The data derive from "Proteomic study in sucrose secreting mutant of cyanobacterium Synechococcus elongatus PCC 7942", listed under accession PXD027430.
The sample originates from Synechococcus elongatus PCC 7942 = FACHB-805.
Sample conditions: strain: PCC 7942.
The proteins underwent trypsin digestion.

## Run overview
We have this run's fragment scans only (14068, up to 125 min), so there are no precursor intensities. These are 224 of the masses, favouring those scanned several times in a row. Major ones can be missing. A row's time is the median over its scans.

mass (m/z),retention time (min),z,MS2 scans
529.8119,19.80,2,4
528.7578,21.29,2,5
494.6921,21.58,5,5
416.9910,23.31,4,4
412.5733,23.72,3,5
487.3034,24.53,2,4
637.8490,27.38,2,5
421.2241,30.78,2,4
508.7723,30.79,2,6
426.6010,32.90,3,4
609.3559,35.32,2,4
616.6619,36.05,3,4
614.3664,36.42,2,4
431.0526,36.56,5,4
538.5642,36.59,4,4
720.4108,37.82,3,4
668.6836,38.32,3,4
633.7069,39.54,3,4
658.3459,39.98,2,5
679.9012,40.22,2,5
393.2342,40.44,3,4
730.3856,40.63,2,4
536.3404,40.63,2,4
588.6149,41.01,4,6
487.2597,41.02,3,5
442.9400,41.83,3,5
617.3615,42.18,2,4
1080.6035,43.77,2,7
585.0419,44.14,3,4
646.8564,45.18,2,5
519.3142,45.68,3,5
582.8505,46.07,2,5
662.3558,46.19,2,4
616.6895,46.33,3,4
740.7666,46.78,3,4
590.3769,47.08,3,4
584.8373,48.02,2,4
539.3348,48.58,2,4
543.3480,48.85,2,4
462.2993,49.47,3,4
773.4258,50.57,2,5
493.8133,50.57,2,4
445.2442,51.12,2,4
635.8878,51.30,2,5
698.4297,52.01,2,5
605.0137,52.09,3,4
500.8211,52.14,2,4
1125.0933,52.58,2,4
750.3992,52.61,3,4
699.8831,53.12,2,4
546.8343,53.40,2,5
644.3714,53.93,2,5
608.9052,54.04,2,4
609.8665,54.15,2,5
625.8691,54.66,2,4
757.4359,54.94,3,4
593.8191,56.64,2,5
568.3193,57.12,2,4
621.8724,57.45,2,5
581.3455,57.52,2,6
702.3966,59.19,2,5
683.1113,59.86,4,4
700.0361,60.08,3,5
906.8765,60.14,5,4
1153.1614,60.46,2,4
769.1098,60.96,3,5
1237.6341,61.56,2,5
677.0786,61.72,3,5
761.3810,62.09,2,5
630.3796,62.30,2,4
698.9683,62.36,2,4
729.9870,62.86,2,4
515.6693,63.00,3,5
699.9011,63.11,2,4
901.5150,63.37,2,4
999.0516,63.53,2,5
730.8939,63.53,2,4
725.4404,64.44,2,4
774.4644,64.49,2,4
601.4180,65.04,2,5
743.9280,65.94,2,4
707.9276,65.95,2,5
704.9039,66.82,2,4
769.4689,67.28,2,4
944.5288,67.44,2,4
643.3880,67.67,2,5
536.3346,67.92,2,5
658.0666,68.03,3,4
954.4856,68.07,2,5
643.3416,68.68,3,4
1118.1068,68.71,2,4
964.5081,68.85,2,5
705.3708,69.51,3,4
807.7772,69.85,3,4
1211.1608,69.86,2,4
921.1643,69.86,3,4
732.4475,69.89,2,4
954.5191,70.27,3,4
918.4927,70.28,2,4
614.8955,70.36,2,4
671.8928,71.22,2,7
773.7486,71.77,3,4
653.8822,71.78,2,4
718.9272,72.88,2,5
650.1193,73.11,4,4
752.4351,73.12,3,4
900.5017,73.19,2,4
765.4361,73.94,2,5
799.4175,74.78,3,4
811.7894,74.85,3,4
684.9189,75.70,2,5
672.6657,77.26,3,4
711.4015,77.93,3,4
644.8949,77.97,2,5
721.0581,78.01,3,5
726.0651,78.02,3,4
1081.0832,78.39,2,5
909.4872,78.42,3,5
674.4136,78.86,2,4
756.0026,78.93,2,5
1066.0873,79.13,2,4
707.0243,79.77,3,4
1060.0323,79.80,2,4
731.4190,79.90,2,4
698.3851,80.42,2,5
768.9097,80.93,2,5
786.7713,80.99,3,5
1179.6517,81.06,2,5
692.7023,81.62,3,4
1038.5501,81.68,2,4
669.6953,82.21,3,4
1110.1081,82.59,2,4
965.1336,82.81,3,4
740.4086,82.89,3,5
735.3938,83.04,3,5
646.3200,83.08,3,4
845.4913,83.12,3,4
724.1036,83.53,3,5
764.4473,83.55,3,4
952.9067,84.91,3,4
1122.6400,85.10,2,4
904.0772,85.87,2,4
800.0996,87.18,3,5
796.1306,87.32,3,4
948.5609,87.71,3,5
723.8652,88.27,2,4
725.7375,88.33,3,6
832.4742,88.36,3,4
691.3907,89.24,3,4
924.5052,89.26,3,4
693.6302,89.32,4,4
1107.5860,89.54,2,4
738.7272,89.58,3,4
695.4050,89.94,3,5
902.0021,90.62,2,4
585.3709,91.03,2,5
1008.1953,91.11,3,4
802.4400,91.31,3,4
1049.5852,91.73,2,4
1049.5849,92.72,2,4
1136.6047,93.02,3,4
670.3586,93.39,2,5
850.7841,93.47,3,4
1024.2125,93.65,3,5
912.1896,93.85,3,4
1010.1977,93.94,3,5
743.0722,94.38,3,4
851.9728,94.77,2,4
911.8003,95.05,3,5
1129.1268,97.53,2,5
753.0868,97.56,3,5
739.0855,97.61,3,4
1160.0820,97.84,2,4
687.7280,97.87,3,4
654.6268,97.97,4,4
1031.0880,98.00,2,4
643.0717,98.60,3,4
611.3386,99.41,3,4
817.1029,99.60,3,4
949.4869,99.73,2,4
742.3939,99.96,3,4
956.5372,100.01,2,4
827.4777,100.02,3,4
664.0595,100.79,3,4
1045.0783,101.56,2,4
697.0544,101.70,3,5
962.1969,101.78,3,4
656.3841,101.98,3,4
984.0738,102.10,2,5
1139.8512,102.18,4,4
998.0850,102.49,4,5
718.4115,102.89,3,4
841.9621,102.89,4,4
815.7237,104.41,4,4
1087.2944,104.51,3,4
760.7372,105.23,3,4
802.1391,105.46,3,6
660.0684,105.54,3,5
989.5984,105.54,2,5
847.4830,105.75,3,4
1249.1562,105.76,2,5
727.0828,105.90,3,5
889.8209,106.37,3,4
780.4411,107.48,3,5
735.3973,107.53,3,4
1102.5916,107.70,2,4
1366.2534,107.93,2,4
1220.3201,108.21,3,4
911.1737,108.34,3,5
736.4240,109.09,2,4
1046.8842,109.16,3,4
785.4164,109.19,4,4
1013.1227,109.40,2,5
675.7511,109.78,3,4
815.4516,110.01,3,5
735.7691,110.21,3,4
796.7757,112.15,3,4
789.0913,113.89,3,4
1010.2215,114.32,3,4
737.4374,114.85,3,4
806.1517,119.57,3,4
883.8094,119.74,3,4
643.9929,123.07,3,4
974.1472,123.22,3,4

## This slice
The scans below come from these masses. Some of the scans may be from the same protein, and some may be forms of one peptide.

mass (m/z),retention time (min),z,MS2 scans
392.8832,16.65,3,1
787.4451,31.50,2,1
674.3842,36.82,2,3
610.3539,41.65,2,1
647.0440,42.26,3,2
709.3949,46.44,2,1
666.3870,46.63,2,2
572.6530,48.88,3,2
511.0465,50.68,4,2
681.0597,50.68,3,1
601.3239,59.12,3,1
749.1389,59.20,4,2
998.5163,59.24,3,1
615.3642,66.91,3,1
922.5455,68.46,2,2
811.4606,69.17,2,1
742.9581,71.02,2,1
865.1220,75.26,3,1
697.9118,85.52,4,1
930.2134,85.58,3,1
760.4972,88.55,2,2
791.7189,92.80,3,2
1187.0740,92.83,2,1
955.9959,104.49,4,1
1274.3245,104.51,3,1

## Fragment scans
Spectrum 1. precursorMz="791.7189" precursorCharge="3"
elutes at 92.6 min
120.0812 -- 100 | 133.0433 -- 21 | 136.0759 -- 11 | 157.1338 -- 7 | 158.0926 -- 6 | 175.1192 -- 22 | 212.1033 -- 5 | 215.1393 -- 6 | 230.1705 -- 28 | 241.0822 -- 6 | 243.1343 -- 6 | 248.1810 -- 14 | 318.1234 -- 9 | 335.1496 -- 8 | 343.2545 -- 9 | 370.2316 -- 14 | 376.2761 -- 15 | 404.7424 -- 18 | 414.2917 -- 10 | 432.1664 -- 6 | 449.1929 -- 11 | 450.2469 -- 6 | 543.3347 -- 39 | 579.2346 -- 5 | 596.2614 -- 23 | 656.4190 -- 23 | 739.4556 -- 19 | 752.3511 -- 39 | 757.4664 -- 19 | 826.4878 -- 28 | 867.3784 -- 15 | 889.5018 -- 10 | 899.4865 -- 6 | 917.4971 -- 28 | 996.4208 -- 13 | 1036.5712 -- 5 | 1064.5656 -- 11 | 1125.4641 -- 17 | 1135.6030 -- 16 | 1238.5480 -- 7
Peak labels:
120.0812 F immonium
543.3347 b3
752.3511 y6
230.1705 intact tag
917.4971 b6
656.4190 b4
596.2614 y4
175.1192 y1
133.0433 C(cam) immonium
739.4556 b5-H2O
757.4664 b5
1125.4641 y9
1135.6030 b8
867.3784 y7
996.4208 y8
449.1929 y3
1064.5656 b7
414.2917 b2
889.5018 a6
318.1234 y2-NH3
343.2545 b1
335.1496 y2
1238.5480 y10
243.1343 internal-EL
158.0926 y1-NH3
432.1664 y3-NH3
215.1393 internal-LT
899.4865 b6-H2O
1036.5712 a7
579.2346 y4-NH3
Peptide call: [+229.1629]-LAELTC[+57.0215]FAIEEDGVFNC[+57.0215]R
Posterior probability: 99%
Lower-ranked matches: none in contention
From: DNA protection during starvation protein (dps, Q55024)

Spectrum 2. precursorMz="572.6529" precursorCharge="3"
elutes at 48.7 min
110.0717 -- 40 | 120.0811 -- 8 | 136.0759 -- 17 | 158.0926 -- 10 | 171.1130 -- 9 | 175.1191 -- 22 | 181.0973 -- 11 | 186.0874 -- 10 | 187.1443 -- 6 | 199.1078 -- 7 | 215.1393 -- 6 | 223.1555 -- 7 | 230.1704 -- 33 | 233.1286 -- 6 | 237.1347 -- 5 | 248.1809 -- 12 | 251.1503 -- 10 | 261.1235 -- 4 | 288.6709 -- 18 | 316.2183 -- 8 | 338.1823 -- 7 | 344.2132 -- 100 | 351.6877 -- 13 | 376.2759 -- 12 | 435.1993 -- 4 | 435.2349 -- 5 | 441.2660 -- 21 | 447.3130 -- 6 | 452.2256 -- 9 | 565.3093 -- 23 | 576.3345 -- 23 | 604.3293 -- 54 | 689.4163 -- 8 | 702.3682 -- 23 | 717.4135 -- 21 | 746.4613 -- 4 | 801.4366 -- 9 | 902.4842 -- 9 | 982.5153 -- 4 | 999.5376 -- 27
Peak labels:
344.2132 b1
604.3293 b3
110.0717 H immonium
230.1704 intact tag
999.5376 y8
702.3682 y5
565.3093 y4
175.1191 y1
441.2660 b2
717.4135 b4
136.0759 Y immonium
351.6877 y5++
181.0973 internal-PT-H2O
158.0926 y1-NH3
251.1503 internal-HL
452.2256 y3
801.4366 y6
902.4842 y7
171.1130 internal-PT-CO
689.4163 a4
316.2183 a1
338.1823 y2
223.1555 internal-HL-CO
199.1078 internal-PT
233.1286 internal-PY-CO
237.1347 internal-VH
435.2349 internal-PTVH
261.1235 internal-PY
435.1993 y3-NH3
982.5153 y8-NH3
Peptide call: [+229.1629]-NPYIPTVHLNYR
Posterior probability: 99%
Lower-ranked matches: none in contention
From: Oxygen-dependent coproporphyrinogen-III oxidase (hemF, Q5N3S5)

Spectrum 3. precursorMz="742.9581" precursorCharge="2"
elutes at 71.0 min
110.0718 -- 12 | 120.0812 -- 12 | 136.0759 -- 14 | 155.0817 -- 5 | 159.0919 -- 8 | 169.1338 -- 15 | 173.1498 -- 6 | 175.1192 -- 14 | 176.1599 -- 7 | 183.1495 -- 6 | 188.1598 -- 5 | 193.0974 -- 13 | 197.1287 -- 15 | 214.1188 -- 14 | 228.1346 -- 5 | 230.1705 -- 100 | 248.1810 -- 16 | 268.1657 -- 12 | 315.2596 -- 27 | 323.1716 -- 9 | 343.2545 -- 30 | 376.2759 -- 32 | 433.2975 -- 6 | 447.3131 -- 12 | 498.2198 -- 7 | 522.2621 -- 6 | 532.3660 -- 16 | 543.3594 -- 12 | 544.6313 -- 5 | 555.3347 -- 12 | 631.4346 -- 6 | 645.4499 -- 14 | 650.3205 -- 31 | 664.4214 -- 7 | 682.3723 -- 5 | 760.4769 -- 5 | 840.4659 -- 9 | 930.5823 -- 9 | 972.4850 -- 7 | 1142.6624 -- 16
Peak labels:
230.1705 intact tag
376.2759 y1
343.2545 b1
315.2596 a1
532.3660 y3
1142.6624 y9
645.4499 y4
555.3347 b3
840.4659 b6
930.5823 y7
498.2198 internal-PDGLD
760.4769 y5
Peptide call: [+229.1629]-LPDGLDIGVK[+229.1629]
Posterior probability: 99%
Lower-ranked matches: none in contention
From: Nuclease (Synpcc7942_2155, Q31L84)

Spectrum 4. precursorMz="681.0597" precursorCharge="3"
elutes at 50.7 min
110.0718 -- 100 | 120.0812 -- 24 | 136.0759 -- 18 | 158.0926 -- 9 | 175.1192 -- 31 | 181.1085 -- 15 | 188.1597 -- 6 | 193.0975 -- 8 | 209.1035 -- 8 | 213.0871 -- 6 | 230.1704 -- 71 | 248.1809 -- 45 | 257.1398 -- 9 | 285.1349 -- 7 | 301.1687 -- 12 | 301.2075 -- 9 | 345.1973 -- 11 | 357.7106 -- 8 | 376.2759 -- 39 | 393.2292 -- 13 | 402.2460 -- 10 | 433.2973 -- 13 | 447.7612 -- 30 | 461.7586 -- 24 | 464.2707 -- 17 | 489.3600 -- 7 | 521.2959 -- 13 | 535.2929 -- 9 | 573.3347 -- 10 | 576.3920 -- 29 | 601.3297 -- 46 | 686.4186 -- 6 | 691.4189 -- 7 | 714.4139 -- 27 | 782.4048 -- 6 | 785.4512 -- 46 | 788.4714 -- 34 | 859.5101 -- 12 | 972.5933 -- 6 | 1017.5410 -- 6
Peak labels:
110.0718 H immonium
230.1704 intact tag
601.3297 b3
785.4512 b5
376.2759 y1
788.4714 y5
576.3920 y3
714.4139 b4
120.0812 F immonium
461.7586 b6++
136.0759 Y immonium
464.2707 b2
181.1085 internal-AH-CO
393.2292 b5++
859.5101 y6
301.1687 b3++
573.3347 a3
535.2929 b7++
257.1398 internal-HF-CO
301.2075 b1
209.1035 internal-AH
357.7106 b4++
691.4189 y4
489.3600 y2
285.1349 internal-HF
213.0871 internal-PD
686.4186 a4
972.5933 y7
Peptide call: [+229.1629]-AYHIAHFLAPDSLK[+229.1629]
Posterior probability: 99%
Lower-ranked matches: none in contention
From: DNA protection during starvation protein (dps, Q55024)

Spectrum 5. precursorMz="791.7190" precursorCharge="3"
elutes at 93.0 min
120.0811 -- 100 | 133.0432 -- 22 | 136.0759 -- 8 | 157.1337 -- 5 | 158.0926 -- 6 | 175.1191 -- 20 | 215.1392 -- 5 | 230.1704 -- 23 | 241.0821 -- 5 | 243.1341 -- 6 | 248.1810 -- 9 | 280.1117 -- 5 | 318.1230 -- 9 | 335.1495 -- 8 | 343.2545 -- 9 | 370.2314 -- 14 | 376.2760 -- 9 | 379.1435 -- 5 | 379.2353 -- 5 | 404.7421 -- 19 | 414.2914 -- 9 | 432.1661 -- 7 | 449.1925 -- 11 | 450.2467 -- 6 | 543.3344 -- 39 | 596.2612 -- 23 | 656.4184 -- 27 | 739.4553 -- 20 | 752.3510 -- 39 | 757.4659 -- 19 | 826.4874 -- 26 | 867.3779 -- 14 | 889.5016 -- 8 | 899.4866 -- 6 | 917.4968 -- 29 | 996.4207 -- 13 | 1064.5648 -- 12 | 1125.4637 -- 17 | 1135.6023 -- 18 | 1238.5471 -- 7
Same precursor as scan 1 and at about the same time. Recurring here: scan 1's y2, y3, y4, y6, y7, y8, y9 and y10.
Peak labels:
120.0811 F immonium
543.3344 b3
752.3510 y6
917.4968 b6
656.4184 b4
230.1704 intact tag
596.2612 y4
133.0432 C(cam) immonium
175.1191 y1
739.4553 b5-H2O
757.4659 b5
1135.6023 b8
1125.4637 y9
867.3779 y7
996.4207 y8
1064.5648 b7
449.1925 y3
414.2914 b2
343.2545 b1
318.1230 y2-NH3
335.1495 y2
889.5016 a6
432.1661 y3-NH3
1238.5471 y10
899.4866 b6-H2O
158.0926 y1-NH3
243.1341 internal-EL
215.1392 internal-LT
379.1435 internal-C[+57.0215]FA
Peptide call: [+229.1629]-LAELTC[+57.0215]FAIEEDGVFNC[+57.0215]R
Posterior probability: 99%
Lower-ranked matches: none in contention
From: DNA protection during starvation protein (dps, Q55024)

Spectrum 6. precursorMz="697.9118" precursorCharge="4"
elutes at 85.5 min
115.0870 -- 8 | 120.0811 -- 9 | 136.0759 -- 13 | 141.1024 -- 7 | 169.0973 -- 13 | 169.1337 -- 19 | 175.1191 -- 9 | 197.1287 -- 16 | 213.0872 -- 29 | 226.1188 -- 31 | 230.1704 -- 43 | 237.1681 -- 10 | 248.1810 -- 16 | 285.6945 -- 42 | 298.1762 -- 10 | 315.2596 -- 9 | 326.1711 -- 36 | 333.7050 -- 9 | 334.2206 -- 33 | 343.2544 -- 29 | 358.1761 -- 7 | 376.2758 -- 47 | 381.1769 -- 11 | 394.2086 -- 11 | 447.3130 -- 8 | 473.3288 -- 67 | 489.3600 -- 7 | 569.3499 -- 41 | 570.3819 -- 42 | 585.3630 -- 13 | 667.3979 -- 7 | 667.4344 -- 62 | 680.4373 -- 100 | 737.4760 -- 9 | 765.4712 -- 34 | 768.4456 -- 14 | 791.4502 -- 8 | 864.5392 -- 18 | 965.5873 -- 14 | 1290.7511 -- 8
Peak labels:
473.3288 y2
667.4344 y4
376.2758 y1
230.1704 intact tag
570.3819 y3
285.6945 y3++
569.3499 b3
326.1711 internal-EPV
765.4712 b5
334.2206 y4++
226.1188 internal-PQ
343.2544 b1
213.0872 internal-PD
169.1337 internal-PV-CO
864.5392 b6
197.1287 internal-PV
965.5873 b7
169.0973 internal-PA
381.1769 internal-PAPD
394.2086 internal-PQPA
237.1681 y2++
298.1762 internal-VTP
737.4760 a5
315.2596 a1
1290.7511 b10
141.1024 internal-PA-CO
Peptide call: [+229.1629]-LPEPVVTPVEPQPAPDLLPPPK[+229.1629]
Posterior probability: 99%
Lower-ranked matches: none in contention
From: Uncharacterized protein (SEA0010, Q935Y6)

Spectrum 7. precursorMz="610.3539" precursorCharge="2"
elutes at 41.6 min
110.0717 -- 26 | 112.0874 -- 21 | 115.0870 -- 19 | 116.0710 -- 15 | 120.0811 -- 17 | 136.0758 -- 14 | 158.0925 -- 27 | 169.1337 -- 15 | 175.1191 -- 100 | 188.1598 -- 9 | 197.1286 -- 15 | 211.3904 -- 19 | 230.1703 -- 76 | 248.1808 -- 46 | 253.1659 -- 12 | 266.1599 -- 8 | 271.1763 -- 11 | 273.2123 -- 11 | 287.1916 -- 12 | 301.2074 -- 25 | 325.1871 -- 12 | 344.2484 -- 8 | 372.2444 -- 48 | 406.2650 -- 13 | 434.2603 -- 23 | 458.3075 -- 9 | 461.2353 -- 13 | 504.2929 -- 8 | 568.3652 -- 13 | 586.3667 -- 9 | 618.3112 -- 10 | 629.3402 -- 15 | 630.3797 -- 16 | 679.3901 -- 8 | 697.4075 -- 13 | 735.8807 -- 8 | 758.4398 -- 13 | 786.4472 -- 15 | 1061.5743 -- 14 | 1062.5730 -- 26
Peak labels:
175.1191 y1
230.1703 intact tag
158.0925 y1-NH3
434.2603 b2
112.0874 R-NH3 immonium
120.0811 F immonium
630.3797 b4
786.4472 y7
758.4398 b5
406.2650 a2
287.1916 b1
325.1871 internal-PVQ
Peptide call: [+229.1629]-GFPVQVTSR
Posterior probability: 99%
Lower-ranked matches: none in contention
From: Ribosome maturation factor RimP (rimP, Q31LL6)

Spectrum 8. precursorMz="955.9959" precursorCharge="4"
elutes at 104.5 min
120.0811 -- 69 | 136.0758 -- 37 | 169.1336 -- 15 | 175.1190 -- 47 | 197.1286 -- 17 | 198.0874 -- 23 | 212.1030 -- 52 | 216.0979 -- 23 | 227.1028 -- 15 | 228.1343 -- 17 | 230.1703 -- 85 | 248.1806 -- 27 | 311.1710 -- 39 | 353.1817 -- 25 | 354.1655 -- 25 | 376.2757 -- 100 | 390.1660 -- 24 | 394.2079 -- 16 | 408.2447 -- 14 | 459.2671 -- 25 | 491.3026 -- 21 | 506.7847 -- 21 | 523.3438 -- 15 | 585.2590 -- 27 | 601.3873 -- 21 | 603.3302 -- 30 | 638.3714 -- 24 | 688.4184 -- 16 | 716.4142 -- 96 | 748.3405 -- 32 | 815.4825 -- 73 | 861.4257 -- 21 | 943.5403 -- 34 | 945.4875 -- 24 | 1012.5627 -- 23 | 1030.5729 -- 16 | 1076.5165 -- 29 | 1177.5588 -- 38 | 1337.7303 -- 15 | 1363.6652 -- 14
Peak labels:
716.4142 b5
230.1703 intact tag
815.4825 b6
120.0811 F immonium
212.1030 internal-PN
175.1190 y1
311.1710 internal-PNV
1177.5588 y10
943.5403 b7
748.3405 y6
603.3302 b4
1076.5165 y9
459.2671 y4
198.0874 internal-NT-H2O
216.0979 internal-NT
1012.5627 b8-H2O
861.4257 y7
228.1343 internal-VQ
1030.5729 b8
688.4184 a5
227.1028 internal-EP
1363.6652 y12
Peptide call: [+229.1629]-TNTGLVQSFSQIEPNVLGLETSVTSQIC[+57.0215]EGLNR
Posterior probability: 90%
Lower-ranked matches: none in contention
From: DNA protection during starvation protein (dps, Q55024)

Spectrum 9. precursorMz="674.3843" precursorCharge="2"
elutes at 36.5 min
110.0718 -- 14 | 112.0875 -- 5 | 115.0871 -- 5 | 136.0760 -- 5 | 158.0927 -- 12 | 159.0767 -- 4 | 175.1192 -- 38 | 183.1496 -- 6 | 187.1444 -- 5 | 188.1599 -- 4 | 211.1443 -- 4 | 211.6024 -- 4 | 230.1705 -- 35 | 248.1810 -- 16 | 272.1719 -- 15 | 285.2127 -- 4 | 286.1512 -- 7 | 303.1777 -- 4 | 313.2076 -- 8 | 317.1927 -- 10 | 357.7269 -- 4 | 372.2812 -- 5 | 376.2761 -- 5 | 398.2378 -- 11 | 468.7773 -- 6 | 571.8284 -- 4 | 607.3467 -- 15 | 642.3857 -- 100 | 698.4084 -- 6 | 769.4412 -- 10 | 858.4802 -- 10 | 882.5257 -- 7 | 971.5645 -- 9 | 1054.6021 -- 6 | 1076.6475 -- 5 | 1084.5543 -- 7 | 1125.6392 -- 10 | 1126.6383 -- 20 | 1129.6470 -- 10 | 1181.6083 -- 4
Peak labels:
642.3857 precursor-CH4SO++
175.1192 y1
230.1705 intact tag
158.0927 y1-NH3
858.4802 y9
769.4412 b6-CH4SO
971.5645 y10
882.5257 b7-CH4SO
286.1512 y3-NH3
698.4084 b5-CH4SO
112.0875 R-NH3 immonium
303.1777 y3
Peptide call: [+229.1629]-M[+15.9949]LGQSALVGAR
Posterior probability: 90%
Lower-ranked matches: none in contention
From: Phycocyanin linker protein 9K (Synpcc7942_1051, Q31PD8)

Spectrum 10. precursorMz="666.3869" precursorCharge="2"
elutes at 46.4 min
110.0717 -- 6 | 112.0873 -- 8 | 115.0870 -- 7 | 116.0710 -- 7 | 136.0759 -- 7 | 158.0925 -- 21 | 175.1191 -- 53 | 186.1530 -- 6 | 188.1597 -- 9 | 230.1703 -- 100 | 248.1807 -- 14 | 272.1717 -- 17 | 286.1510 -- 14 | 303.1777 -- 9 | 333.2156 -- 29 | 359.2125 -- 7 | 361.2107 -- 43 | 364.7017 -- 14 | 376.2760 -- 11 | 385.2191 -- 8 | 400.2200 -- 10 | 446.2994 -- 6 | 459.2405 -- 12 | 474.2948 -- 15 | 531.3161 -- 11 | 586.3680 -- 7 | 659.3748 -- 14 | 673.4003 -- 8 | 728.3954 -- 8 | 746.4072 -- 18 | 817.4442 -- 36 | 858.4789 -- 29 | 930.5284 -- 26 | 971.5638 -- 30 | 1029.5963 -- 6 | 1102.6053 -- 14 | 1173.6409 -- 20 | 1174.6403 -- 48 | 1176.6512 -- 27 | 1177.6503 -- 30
Compared with scan 9, the neutral mass is about 15.99 Da lighter. Shared peaks include that scan's y1, y3, y9 and y10.
Peak labels:
230.1703 intact tag
175.1191 y1
361.2107 b1
817.4442 b6
971.5638 y10
333.2156 a1
858.4789 y9
930.5284 b7
158.0925 y1-NH3
746.4072 b5
474.2948 b2
286.1510 y3-NH3
659.3748 b4
531.3161 b3
400.2200 internal-QSAL
303.1777 y3
673.4003 y7
385.2191 y4-NH3
112.0873 R-NH3 immonium
728.3954 b5-H2O
586.3680 y6
446.2994 a2
1029.5963 b8
Peptide call: [+229.1629]-MLGQSALVGAR
Posterior probability: 99%
Lower-ranked matches: none in contention
From: Phycocyanin linker protein 9K (Synpcc7942_1051, Q31PD8)

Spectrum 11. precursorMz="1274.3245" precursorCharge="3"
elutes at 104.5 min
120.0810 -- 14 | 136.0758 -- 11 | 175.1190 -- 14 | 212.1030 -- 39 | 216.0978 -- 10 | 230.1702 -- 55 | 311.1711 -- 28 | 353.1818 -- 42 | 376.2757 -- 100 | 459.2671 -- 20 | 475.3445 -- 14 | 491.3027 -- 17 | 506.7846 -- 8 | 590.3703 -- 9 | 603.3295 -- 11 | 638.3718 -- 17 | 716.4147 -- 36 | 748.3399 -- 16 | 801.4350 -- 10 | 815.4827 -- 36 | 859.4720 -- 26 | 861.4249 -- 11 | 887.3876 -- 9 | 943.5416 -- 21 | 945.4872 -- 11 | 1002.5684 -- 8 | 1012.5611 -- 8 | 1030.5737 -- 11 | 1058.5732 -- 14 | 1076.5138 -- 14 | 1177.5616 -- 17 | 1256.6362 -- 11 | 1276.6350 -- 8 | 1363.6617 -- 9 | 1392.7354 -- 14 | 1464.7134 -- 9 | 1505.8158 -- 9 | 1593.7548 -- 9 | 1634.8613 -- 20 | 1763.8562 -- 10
The same neutral mass as scan 8, at another charge and at about the same time. Shared peaks include scan 8's b8, y1, y4, y6, y7, y9, y10 and y12.
Peak labels:
230.1702 intact tag
212.1030 internal-PN
716.4147 b5
815.4827 b6
311.1711 internal-PNV
943.5416 b7
1634.8613 b13
459.2671 y4
1177.5616 y10
748.3399 y6
120.0810 F immonium
1076.5138 y9
175.1190 y1
1392.7354 b11
1030.5737 b8
603.3295 b4
861.4249 y7
216.0978 internal-NT
1763.8562 y16
1363.6617 y12
1464.7134 y13
1505.8158 b12
1593.7548 y14
1012.5611 b8-H2O
1276.6350 y11
Peptide call: [+229.1629]-TNTGLVQSFSQIEPNVLGLETSVTSQIC[+57.0215]EGLNR
Posterior probability: 99%
Lower-ranked matches: none in contention
From: DNA protection during starvation protein (dps, Q55024)

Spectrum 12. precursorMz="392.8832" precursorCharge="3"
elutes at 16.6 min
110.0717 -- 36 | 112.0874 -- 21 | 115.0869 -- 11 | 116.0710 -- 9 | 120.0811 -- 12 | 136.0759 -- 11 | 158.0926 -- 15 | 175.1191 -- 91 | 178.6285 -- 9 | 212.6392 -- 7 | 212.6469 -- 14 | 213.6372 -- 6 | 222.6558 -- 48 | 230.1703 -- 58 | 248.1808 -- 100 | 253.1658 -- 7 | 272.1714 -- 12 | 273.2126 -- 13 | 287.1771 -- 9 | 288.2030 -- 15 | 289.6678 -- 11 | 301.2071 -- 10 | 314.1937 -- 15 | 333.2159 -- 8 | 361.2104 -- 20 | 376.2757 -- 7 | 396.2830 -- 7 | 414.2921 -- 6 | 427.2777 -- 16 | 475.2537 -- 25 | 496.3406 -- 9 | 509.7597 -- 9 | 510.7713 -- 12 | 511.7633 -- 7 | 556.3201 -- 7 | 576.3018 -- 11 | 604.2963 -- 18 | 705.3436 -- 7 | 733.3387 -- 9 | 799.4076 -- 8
Peak labels:
175.1191 y1
230.1703 intact tag
222.6558 y3++
475.2537 b2
112.0874 R-NH3 immonium
361.2104 b1
604.2963 b3
427.2777 y3-NH3
314.1937 y2-NH3
158.0926 y1-NH3
576.3018 a3
287.1771 y4++
733.3387 b4
333.2159 a1
799.4076 y6-NH3
556.3201 y4-NH3
705.3436 a4
Peptide call: [+229.1629]-MNEELRR
Posterior probability: 99%
Lower-ranked matches: none in contention
From: Phycocyanin linker protein 9K (Synpcc7942_1051, Q31PD8)

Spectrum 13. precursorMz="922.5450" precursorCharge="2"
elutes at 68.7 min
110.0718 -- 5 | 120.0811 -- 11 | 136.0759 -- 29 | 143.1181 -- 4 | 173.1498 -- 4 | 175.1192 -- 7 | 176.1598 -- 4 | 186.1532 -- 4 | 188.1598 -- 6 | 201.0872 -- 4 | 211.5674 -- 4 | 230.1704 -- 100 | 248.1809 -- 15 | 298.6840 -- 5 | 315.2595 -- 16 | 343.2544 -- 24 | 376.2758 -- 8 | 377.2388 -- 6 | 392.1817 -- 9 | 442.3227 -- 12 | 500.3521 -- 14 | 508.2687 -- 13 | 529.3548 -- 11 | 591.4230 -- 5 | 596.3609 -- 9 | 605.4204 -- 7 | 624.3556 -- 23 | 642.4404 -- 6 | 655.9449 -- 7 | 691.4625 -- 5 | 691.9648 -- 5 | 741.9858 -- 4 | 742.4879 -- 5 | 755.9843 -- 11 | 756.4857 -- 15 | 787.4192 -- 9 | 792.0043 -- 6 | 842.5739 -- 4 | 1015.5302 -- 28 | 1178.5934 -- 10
Peak labels:
230.1704 intact tag
343.2544 b1
315.2595 a1
756.4857 b10++ M+1
442.3227 b2
529.3548 b3
755.9843 b10++
605.4204 b7++
655.9449 b8++
642.4404 b4
691.9648 b9++ M+1
691.4625 b9++
Peptide call: [+229.1629]-IVSIK[+229.1629]PLTAEAED
Posterior probability: 99%
Lower-ranked matches: none in contention
From: Phycocyanin linker protein 9K (Synpcc7942_1051, Q31PD8)

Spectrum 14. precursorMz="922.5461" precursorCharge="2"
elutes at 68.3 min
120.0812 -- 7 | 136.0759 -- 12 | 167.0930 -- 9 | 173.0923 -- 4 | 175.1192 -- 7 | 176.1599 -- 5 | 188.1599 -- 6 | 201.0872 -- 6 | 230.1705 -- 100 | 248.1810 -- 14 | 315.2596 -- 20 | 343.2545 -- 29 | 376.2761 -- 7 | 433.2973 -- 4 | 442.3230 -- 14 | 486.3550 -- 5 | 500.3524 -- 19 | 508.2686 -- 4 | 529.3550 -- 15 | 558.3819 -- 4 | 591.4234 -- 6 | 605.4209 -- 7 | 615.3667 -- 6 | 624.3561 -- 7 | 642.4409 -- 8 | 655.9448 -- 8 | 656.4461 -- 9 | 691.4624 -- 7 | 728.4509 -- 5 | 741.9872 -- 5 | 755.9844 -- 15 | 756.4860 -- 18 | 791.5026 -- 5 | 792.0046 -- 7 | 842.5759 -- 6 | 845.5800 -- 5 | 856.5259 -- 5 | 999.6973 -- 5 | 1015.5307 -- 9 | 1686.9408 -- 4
The same precursor as scan 13 and at about the same time. Recurring here: that scan's b1, b2, b3, b4, b7++, b8++, b9++ and b10++.
Peak labels:
230.1705 intact tag
343.2545 b1
315.2596 a1
756.4860 b10++ M+1
529.3550 b3
755.9844 b10++
442.3230 b2
656.4461 b8++ M+1
655.9448 b8++
642.4409 b4
691.4624 b9++
605.4209 b7++
792.0046 b11++ M+1
999.6973 b5
791.5026 b11++
558.3819 internal-SIK[+229.1629]
Peptide call: [+229.1629]-IVSIK[+229.1629]PLTAEAED
Posterior probability: 99%
Lower-ranked matches: none in contention
From: Phycocyanin linker protein 9K (Synpcc7942_1051, Q31PD8)

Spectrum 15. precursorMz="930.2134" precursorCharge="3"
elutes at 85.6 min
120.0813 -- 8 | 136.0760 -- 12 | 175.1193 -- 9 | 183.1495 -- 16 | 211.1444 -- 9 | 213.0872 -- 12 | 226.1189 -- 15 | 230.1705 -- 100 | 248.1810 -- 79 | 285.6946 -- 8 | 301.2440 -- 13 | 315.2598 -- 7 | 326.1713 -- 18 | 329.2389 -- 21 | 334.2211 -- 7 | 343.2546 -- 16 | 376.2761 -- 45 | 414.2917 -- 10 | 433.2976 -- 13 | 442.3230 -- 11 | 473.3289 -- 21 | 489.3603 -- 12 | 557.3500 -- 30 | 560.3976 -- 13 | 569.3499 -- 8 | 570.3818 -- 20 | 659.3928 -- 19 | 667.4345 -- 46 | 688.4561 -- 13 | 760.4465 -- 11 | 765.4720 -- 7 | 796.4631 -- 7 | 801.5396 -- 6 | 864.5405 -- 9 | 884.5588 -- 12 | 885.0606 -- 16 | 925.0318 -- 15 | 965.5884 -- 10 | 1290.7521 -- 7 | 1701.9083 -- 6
The same neutral mass as scan 6, in a different charge state and at about the same time. Recurring here: scan 6's b7, b10, y1, y2, y3, y3++, y4 and y4++.
Peak labels:
230.1705 intact tag
667.4345 y4
376.2761 y1
473.3289 y2
570.3818 y3
326.1713 internal-EPV
343.2546 b1
965.5884 b7
864.5405 b6
569.3499 b3
285.6946 y3++
1290.7521 b10
765.4720 b5
334.2211 y4++
315.2598 a1
Peptide call: [+229.1629]-LPEPVVTPVEPQPAPDLLPPPK[+229.1629]
Posterior probability: 90%
Lower-ranked matches: none in contention
From: Uncharacterized protein (SEA0010, Q935Y6)

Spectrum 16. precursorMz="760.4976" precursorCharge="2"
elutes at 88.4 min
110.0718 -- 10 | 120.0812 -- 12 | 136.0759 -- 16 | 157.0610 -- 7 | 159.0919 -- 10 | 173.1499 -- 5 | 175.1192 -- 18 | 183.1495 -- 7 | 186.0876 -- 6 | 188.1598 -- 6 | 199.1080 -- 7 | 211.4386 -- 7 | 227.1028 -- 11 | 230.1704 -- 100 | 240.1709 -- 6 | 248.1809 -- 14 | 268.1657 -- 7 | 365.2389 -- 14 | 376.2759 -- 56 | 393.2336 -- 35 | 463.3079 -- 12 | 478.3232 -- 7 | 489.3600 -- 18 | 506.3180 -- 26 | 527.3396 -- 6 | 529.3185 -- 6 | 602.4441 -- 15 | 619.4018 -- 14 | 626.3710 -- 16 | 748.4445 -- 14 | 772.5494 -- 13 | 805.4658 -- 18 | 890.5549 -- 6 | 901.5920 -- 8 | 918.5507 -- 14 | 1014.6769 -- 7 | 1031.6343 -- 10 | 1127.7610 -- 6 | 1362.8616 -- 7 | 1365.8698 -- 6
Peak labels:
230.1704 intact tag
376.2759 y1
393.2336 b1
506.3180 b2
805.4658 b5
489.3600 y2
136.0759 Y immonium
602.4441 y3
748.4445 b4
918.5507 b6
365.2389 a1
619.4018 b3
772.5494 y5
1031.6343 b7
901.5920 y6
1014.6769 y7
478.3232 a2
890.5549 a6
1127.7610 y8
Peptide call: [+229.1629]-YLLEGILLK[+229.1629]
Posterior probability: 99%
Lower-ranked matches: none in contention
From: DNA protection during starvation protein (dps, Q55024)

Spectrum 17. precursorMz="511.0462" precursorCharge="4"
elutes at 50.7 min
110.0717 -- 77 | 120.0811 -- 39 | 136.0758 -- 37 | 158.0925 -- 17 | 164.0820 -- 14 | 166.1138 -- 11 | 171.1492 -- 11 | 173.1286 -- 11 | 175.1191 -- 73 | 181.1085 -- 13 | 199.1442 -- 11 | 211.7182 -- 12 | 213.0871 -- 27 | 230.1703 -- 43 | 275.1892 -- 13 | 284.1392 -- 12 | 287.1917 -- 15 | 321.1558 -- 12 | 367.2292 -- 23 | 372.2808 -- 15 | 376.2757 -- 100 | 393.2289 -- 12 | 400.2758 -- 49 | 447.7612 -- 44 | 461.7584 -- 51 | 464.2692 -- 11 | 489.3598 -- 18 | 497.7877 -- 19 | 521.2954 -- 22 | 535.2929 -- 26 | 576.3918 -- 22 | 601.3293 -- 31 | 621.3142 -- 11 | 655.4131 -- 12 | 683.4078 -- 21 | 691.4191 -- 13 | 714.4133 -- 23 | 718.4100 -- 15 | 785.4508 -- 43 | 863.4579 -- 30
Same neutral mass as scan 4, at another charge and at about the same time. Shared peaks include scan 4's b5, b5++, b6++, b7++, y1, y2, y3 and y4.
Peak labels:
376.2757 y1
110.0717 H immonium
461.7584 b6++
785.4508 b5
230.1703 intact tag
120.0811 F immonium
136.0758 Y immonium
601.3293 b3
213.0871 internal-PD
535.2929 b7++
714.4133 b4
576.3918 y3
489.3598 y2
691.4191 y4
393.2289 b5++
464.2692 b2
Peptide call: [+229.1629]-AYHIAHFLAPDSLK[+229.1629]
Posterior probability: 99%
Lower-ranked matches: none in contention
From: DNA protection during starvation protein (dps, Q55024)

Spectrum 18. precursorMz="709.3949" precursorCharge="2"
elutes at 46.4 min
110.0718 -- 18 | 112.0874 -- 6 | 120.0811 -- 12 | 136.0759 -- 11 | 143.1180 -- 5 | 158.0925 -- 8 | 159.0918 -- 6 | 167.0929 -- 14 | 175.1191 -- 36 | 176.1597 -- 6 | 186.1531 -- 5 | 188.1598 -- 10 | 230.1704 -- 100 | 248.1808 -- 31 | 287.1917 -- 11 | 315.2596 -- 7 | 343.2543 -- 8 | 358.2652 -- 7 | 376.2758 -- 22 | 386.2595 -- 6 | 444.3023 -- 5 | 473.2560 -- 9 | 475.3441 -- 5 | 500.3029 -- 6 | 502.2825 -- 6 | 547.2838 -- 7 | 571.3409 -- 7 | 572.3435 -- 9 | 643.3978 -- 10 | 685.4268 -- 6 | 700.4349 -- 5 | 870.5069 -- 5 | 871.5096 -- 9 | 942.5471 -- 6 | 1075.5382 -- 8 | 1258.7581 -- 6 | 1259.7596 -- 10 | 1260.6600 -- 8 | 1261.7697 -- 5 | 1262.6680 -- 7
Peak labels:
230.1704 intact tag
175.1191 y1
643.3978 b4
871.5096 b6
343.2543 b1
1075.5382 y10
158.0925 y1-NH3
315.2596 a1
547.2838 y5
112.0874 R-NH3 immonium
444.3023 b2
Peptide call: [+229.1629]-LTAQVESLGDR
Posterior probability: 99%
Lower-ranked matches: none in contention
From: DNA protection during starvation protein (dps, Q55024)

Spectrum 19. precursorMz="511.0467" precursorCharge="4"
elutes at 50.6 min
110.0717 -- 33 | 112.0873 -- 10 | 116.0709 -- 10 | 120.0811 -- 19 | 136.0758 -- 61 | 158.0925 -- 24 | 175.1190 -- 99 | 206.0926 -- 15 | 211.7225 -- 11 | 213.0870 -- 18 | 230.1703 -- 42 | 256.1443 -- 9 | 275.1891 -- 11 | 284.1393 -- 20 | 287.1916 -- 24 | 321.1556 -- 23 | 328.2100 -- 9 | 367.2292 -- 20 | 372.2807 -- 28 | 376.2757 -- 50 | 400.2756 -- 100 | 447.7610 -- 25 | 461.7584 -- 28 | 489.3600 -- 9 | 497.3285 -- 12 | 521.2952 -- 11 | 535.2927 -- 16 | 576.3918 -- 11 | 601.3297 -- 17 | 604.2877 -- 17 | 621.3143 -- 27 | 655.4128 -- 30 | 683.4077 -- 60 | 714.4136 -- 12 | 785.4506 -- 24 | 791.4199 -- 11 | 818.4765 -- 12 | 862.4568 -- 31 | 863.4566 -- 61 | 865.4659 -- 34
The same neutral mass as scan 4, at another charge and at about the same time. Shared peaks include that scan's b3, b4, b5, b6++, b7++, y1, y2 and y3.
Peak labels:
136.0758 Y immonium
376.2757 y1
230.1703 intact tag
110.0717 H immonium
461.7584 b6++
785.4506 b5
120.0811 F immonium
601.3297 b3
535.2927 b7++
714.4136 b4
576.3918 y3
489.3600 y2
Peptide call: [+229.1629]-AYHIAHFLAPDSLK[+229.1629]
Posterior probability: 99%
Lower-ranked matches: none in contention
From: DNA protection during starvation protein (dps, Q55024)

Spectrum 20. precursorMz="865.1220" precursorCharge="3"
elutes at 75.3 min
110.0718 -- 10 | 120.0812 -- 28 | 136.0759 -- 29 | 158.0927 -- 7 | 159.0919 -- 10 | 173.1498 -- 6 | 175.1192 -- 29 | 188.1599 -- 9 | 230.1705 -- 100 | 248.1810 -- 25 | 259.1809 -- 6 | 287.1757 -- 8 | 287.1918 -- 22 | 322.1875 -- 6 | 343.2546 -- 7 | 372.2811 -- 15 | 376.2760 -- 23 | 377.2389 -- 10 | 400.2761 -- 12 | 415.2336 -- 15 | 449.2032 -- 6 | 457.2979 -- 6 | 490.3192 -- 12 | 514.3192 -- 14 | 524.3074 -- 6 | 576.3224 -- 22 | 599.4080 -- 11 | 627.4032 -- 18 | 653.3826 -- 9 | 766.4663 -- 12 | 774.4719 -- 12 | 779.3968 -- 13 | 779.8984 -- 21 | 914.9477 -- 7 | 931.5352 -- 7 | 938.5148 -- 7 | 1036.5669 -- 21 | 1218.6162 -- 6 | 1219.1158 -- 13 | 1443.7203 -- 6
Peak labels:
230.1705 intact tag
136.0759 Y immonium
120.0812 F immonium
376.2760 y1
287.1918 b1
576.3224 y8++
779.8984 y11++ M+1
1036.5669 b8
627.4032 b5
372.2811 a2
514.3192 b4
779.3968 y11++
400.2761 b2
766.4663 y4
490.3192 y2
774.4719 b6
599.4080 a5
653.3826 y3
938.5148 y6
457.2979 b3
449.2032 internal-GDLY
Peptide call: [+229.1629]-GIGGIFFDYQDGRGDLYNK[+229.1629]
Posterior probability: 99%
Lower-ranked matches: none in contention
From: Oxygen-dependent coproporphyrinogen-III oxidase (hemF, Q5N3S5)

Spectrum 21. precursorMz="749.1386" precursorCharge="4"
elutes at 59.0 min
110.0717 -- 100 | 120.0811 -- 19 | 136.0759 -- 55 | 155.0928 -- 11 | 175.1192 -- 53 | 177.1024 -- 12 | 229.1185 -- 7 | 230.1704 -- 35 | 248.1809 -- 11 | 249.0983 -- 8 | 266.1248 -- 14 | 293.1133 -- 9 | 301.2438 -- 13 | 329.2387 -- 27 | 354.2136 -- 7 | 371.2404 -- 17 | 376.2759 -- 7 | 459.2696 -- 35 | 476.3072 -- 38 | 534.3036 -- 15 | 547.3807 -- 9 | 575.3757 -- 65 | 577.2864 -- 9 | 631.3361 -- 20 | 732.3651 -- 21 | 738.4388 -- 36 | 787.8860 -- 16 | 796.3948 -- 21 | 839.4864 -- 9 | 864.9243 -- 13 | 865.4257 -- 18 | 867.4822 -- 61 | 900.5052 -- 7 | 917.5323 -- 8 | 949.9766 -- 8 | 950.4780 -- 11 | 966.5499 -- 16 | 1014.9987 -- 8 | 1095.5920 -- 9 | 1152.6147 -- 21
Peak labels:
110.0717 H immonium
575.3757 b3
867.4822 b5
136.0759 Y immonium
175.1192 y1
476.3072 b2
738.4388 b4
230.1704 intact tag
459.2696 y7++
329.2387 b1
1152.6147 b8
796.3948 y13++
732.3651 y12++
631.3361 y10++
120.0811 F immonium
865.4257 y14++ M+1
371.2404 y3
787.8860 y13-NH3++
966.5499 b6
534.3036 y4
266.1248 internal-HQ
864.9243 y14++
301.2438 a1
950.4780 y16++ M+1
1095.5920 b7
293.1133 internal-YE
547.3807 a3
839.4864 a5
917.5323 y7
949.9766 y16++
354.2136 y3-NH3
229.1185 internal-EV
900.5052 y7-NH3
Peptide call: [+229.1629]-VFVYEVEGLHQSDQTDLNRYPVR
Posterior probability: 99%
Lower-ranked matches: none in contention
From: Phycocyanin linker protein 9K (Synpcc7942_1051, Q31PD8)

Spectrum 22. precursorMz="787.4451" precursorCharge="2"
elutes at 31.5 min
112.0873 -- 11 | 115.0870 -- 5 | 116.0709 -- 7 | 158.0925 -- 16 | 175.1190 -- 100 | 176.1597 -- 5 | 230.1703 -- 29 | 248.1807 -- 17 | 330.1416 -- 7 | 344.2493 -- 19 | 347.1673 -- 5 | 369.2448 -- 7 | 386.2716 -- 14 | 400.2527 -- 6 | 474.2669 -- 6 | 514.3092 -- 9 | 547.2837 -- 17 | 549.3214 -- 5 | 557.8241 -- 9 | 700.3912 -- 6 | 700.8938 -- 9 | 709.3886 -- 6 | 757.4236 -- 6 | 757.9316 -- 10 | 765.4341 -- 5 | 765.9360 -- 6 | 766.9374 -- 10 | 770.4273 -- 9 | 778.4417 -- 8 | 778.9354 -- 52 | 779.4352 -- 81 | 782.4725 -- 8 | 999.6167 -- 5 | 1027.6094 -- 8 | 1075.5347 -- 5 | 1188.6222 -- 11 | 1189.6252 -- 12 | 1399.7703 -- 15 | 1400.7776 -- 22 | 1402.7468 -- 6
Compared with scan 18, this peptide measures about 156.10 Da heavier. Shared peaks include that scan's y1, y5 and y10. Moved by the same mass: scan 18's b6 to 1027.6094 (b7 here).
Peak labels:
175.1190 y1
779.4352 precursor-NH3++ M+1
778.9354 precursor-NH3++
230.1703 intact tag
1400.7776 b11 M+1
547.2837 y5
158.0925 y1-NH3
1399.7703 b11
386.2716 b1
1189.6252 y11 M+1
1188.6222 y11
112.0873 R-NH3 immonium
700.8938 b11++ M+1
557.8241 b8++
514.3092 b7++
1027.6094 b7
778.4417 precursor-H2O++
782.4725 b5-NH3
330.1416 y3-NH3
700.3912 b11++
999.6167 a7
347.1673 y3
1075.5347 y10
Peptide call: [+229.1629]-RLTAQVESLGDR
Posterior probability: 99%
Lower-ranked matches: none in contention
From: DNA protection during starvation protein (dps, Q55024)

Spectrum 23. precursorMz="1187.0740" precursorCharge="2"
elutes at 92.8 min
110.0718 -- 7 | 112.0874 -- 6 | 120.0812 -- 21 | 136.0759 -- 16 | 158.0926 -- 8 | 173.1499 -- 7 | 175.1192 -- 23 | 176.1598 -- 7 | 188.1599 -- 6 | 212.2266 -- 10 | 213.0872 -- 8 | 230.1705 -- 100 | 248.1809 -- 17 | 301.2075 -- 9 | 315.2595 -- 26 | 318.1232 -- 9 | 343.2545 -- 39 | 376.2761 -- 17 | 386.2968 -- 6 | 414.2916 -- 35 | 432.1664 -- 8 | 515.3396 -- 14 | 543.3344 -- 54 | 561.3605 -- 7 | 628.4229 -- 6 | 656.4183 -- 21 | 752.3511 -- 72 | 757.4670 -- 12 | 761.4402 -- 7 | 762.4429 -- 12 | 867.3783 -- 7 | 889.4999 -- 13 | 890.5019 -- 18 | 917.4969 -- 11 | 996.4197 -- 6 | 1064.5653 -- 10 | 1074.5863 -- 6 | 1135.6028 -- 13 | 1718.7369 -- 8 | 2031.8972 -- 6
The same neutral mass as scan 1, at another charge and at about the same time. Recurring here: scan 1's b5, b6, b7, b8, y1, y6, y7 and y8.
Peak labels:
230.1705 intact tag
752.3511 y6
543.3344 b3
343.2545 b1
414.2916 b2
315.2595 a1
175.1192 y1
120.0812 F immonium
656.4183 b4
515.3396 a3
889.4999 a6
1135.6028 b8
757.4670 b5
917.4969 b6
1064.5653 b7
318.1232 y2-NH3
432.1664 y3-NH3
158.0926 y1-NH3
867.3783 y7
996.4197 y8
112.0874 R-NH3 immonium
628.4229 a4
386.2968 a2
Peptide call: [+229.1629]-LAELTC[+57.0215]FAIEEDGVFNC[+57.0215]R
Posterior probability: 99%
Lower-ranked matches: none in contention
From: DNA protection during starvation protein (dps, Q55024)

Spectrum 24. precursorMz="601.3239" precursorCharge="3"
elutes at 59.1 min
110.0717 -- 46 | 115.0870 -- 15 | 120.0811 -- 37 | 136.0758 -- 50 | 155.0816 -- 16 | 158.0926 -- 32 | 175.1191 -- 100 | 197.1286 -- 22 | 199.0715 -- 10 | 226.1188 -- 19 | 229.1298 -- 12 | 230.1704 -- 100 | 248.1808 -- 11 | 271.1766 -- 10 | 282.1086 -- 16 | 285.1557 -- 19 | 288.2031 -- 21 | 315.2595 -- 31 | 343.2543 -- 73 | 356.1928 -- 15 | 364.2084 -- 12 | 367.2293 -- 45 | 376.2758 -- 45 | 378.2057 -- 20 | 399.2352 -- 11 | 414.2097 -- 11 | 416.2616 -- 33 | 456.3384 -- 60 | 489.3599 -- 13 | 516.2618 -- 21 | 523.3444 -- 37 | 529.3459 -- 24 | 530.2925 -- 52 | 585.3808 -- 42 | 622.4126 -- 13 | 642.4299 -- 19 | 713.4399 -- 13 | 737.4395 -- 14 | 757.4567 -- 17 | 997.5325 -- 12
Peak labels:
230.1704 intact tag
530.2925 b2
136.0758 Y immonium
110.0717 H immonium
367.2293 b1
376.2758 y1
120.0811 F immonium
523.3444 y2
378.2057 b4++
737.4395 y4
622.4126 y3
Peptide call: [+229.1629]-HYPQFYDVFK[+229.1629]
Posterior probability: 90%
Lower-ranked matches: none in contention
From: Oxygen-dependent coproporphyrinogen-III oxidase (hemF, Q5N3S5)

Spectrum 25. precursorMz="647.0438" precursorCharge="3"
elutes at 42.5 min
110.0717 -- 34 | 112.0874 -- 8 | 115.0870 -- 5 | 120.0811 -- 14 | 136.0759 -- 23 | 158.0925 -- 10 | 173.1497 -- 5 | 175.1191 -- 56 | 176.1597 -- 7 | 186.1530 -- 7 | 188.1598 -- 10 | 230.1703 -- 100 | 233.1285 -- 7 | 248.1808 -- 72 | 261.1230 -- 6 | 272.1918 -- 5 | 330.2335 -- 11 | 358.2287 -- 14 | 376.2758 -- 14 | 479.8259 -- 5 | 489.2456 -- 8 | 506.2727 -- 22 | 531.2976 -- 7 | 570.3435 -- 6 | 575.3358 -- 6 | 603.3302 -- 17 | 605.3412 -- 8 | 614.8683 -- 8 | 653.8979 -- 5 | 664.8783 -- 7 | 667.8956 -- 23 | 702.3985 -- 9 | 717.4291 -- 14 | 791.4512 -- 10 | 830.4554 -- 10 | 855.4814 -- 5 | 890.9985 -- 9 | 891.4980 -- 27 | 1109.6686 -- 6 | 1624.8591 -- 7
Peak labels:
230.1703 intact tag
175.1191 y1
667.8956 b8++
136.0759 Y immonium
506.2727 y4
603.3302 b4
358.2287 b1
717.4291 b9++
120.0811 F immonium
330.2335 a1
791.4512 y12++
158.0925 y1-NH3
830.4554 b6
702.3985 b5
605.3412 y5
112.0874 R-NH3 immonium
489.2456 y4-NH3
233.1285 internal-PY-CO
1109.6686 y7
261.1230 internal-PY
575.3358 a4
Peptide call: [+229.1629]-QSGTVQFK[+229.1629]VPYAR
Posterior probability: 99%
Lower-ranked matches: none in contention
From: Phycocyanin linker protein 9K (Synpcc7942_1051, Q31PD8)

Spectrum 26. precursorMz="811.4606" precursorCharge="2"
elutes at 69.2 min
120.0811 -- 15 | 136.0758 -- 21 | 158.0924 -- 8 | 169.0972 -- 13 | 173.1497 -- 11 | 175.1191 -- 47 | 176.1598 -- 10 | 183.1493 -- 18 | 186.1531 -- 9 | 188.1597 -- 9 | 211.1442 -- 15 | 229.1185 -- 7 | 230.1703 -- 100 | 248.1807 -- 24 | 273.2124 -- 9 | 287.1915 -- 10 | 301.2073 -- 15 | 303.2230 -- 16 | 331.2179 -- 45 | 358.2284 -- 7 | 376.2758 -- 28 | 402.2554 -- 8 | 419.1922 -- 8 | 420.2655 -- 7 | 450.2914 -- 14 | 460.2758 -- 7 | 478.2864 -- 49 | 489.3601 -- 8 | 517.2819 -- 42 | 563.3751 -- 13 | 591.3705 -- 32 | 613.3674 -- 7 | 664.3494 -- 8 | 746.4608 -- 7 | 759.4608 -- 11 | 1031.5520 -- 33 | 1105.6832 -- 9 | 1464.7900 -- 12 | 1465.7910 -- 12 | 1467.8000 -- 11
Peak labels:
230.1703 intact tag
478.2864 b2
175.1191 y1
331.2179 b1
1031.5520 y9
591.3705 b3
136.0758 Y immonium
183.1493 internal-LP-CO
303.2230 a1
120.0811 F immonium
211.1442 internal-LP
450.2914 a2
169.0972 internal-PA
563.3751 a3
759.4608 b5
158.0924 y1-NH3
419.1922 internal-PAYS
460.2758 b2-H2O
613.3674 y5
229.1185 internal-VE
Peptide call: [+229.1629]-TFLPAYSPIVER
Posterior probability: 99%
Lower-ranked matches: none in contention
From: Oxygen-dependent coproporphyrinogen-III oxidase (hemF, Q5N3S5)

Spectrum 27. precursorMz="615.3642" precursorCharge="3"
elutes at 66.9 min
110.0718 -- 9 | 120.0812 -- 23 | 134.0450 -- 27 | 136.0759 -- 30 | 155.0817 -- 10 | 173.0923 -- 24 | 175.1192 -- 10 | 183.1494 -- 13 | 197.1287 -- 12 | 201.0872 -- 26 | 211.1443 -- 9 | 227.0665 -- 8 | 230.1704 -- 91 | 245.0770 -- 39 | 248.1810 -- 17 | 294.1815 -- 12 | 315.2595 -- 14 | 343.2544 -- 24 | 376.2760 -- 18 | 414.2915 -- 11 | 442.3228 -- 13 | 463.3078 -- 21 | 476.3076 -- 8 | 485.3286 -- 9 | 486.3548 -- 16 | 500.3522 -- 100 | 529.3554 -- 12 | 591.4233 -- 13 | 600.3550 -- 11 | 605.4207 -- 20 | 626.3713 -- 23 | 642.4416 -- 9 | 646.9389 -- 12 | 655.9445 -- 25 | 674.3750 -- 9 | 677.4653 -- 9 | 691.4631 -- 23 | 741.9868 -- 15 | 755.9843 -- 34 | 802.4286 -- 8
The same neutral mass as scan 13, at another charge, but 2 min earlier. Shared peaks include scan 13's b1, b2, b3, b4, b7++, b8++, b9++ and b10++.
Peak labels:
500.3522 b5++
230.1704 intact tag
245.0770 y2-H2O
755.9843 b10++
134.0450 y1
201.0872 internal-AE
655.9445 b8++
173.0923 internal-TA
343.2544 b1
691.4631 b9++
605.4207 b7++
315.2595 a1
442.3228 b2
183.1494 internal-PL-CO
646.9389 b8-H2O++
529.3554 b3
155.0817 internal-TA-H2O
211.1443 internal-PL
642.4416 b4
Peptide call: [+229.1629]-IVSIK[+229.1629]PLTAEAED
Posterior probability: 99%
Lower-ranked matches: none in contention
From: Phycocyanin linker protein 9K (Synpcc7942_1051, Q31PD8)

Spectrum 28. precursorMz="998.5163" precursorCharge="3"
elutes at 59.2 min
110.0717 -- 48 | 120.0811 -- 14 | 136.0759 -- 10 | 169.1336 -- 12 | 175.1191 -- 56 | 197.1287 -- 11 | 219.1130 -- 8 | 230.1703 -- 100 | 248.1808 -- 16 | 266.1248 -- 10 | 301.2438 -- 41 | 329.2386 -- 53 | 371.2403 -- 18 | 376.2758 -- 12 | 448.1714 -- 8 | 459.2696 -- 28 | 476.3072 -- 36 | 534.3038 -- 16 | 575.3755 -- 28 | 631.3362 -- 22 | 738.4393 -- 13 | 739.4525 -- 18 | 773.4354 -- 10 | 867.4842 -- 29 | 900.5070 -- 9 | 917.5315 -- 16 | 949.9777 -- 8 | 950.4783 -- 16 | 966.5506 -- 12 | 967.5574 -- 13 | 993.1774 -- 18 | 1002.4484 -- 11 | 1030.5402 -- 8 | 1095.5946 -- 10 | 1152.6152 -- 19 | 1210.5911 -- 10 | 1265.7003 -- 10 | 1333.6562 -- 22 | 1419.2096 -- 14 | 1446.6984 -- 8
Same neutral mass as scan 21, in a different charge state and at about the same time. Recurring here: that scan's b8, y1, y3, y4, y7, y7++, y10++ and y16++.
Peak labels:
230.1703 intact tag
175.1191 y1
329.2386 b1
110.0717 H immonium
301.2438 a1
476.3072 b2
867.4842 b5
575.3755 b3
459.2696 y7++
631.3362 y10++
1152.6152 b8
371.2403 y3
534.3038 y4
950.4783 y16++ M+1
917.5315 y7
120.0811 F immonium
738.4393 b4
967.5574 b6 M+1
966.5506 b6
169.1336 internal-PV-CO
197.1287 internal-PV
1095.5946 b7
136.0759 Y immonium
1265.7003 b9
266.1248 internal-HQ
900.5070 y7-NH3
949.9777 y16++
1446.6984 y12-NH3
Peptide call: [+229.1629]-VFVYEVEGLHQSDQTDLNRYPVR
Posterior probability: 99%
Lower-ranked matches: none in contention
From: Phycocyanin linker protein 9K (Synpcc7942_1051, Q31PD8)

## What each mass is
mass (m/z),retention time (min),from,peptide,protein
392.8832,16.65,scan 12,[+229.1629]-MNEELRR,Phycocyanin linker protein 9K (Q31PD8)
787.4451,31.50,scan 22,[+229.1629]-RLTAQVESLGDR,dps
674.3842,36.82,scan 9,[+229.1629]-M[+15.9949]LGQSALVGAR,Phycocyanin linker protein 9K (Q31PD8)
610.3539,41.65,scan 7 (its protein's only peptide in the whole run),[+229.1629]-GFPVQVTSR,rimP (rests on one peptide)
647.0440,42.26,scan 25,[+229.1629]-QSGTVQFK[+229.1629]VPYAR,Phycocyanin linker protein 9K (Q31PD8)
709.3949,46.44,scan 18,[+229.1629]-LTAQVESLGDR,dps
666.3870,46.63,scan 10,[+229.1629]-MLGQSALVGAR,Phycocyanin linker protein 9K (Q31PD8)
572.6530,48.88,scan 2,[+229.1629]-NPYIPTVHLNYR,hemF
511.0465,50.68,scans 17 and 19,[+229.1629]-AYHIAHFLAPDSLK[+229.1629],dps
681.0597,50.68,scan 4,[+229.1629]-AYHIAHFLAPDSLK[+229.1629],dps
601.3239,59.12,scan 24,[+229.1629]-HYPQFYDVFK[+229.1629],hemF
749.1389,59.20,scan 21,[+229.1629]-VFVYEVEGLHQSDQTDLNRYPVR,Phycocyanin linker protein 9K (Q31PD8)
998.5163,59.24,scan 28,[+229.1629]-VFVYEVEGLHQSDQTDLNRYPVR,Phycocyanin linker protein 9K (Q31PD8)
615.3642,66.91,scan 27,[+229.1629]-IVSIK[+229.1629]PLTAEAED,Phycocyanin linker protein 9K (Q31PD8)
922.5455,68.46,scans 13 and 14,[+229.1629]-IVSIK[+229.1629]PLTAEAED,Phycocyanin linker protein 9K (Q31PD8)
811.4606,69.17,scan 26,[+229.1629]-TFLPAYSPIVER,hemF
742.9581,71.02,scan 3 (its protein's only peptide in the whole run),[+229.1629]-LPDGLDIGVK[+229.1629],Nuclease (Q31L84) (rests on one peptide)
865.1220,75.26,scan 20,[+229.1629]-GIGGIFFDYQDGRGDLYNK[+229.1629],hemF
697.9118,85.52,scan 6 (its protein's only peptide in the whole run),[+229.1629]-LPEPVVTPVEPQPAPDLLPPPK[+229.1629],Uncharacterized protein (Q935Y6) (rests on one peptide)
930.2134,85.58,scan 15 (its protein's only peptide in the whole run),[+229.1629]-LPEPVVTPVEPQPAPDLLPPPK[+229.1629],Uncharacterized protein (Q935Y6) (rests on one peptide)
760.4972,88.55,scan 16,[+229.1629]-YLLEGILLK[+229.1629],dps
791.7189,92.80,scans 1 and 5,[+229.1629]-LAELTC[+57.0215]FAIEEDGVFNC[+57.0215]R,dps
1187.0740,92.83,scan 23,[+229.1629]-LAELTC[+57.0215]FAIEEDGVFNC[+57.0215]R,dps
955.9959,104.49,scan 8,[+229.1629]-TNTGLVQSFSQIEPNVLGLETSVTSQIC[+57.0215]EGLNR,dps
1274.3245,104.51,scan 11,[+229.1629]-TNTGLVQSFSQIEPNVLGLETSVTSQIC[+57.0215]EGLNR,dps

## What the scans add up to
- Scans 1, 4, 5, 8, 11, 16, 17, 18, 19, 22 and 23: 6 peptides of DNA protection during starvation protein (dps, Q55024). These scans cover residues 2-34, 97-114, 133-144, 148-156 and 161-174 of its 176 residues.
- Scans 2, 20, 24 and 26: 4 peptides of Oxygen-dependent coproporphyrinogen-III oxidase (hemF, Q5N3S5). These scans cover residues 114-125, 165-174, 191-209 and 245-256 of its 342 residues.
- Scans 9, 10, 12, 13, 14, 21, 25, 27 and 28: 5 peptides of Phycocyanin linker protein 9K (Synpcc7942_1051, Q31PD8). These scans cover residues 1-11, 19-61 and 69-81 of its 81 residues.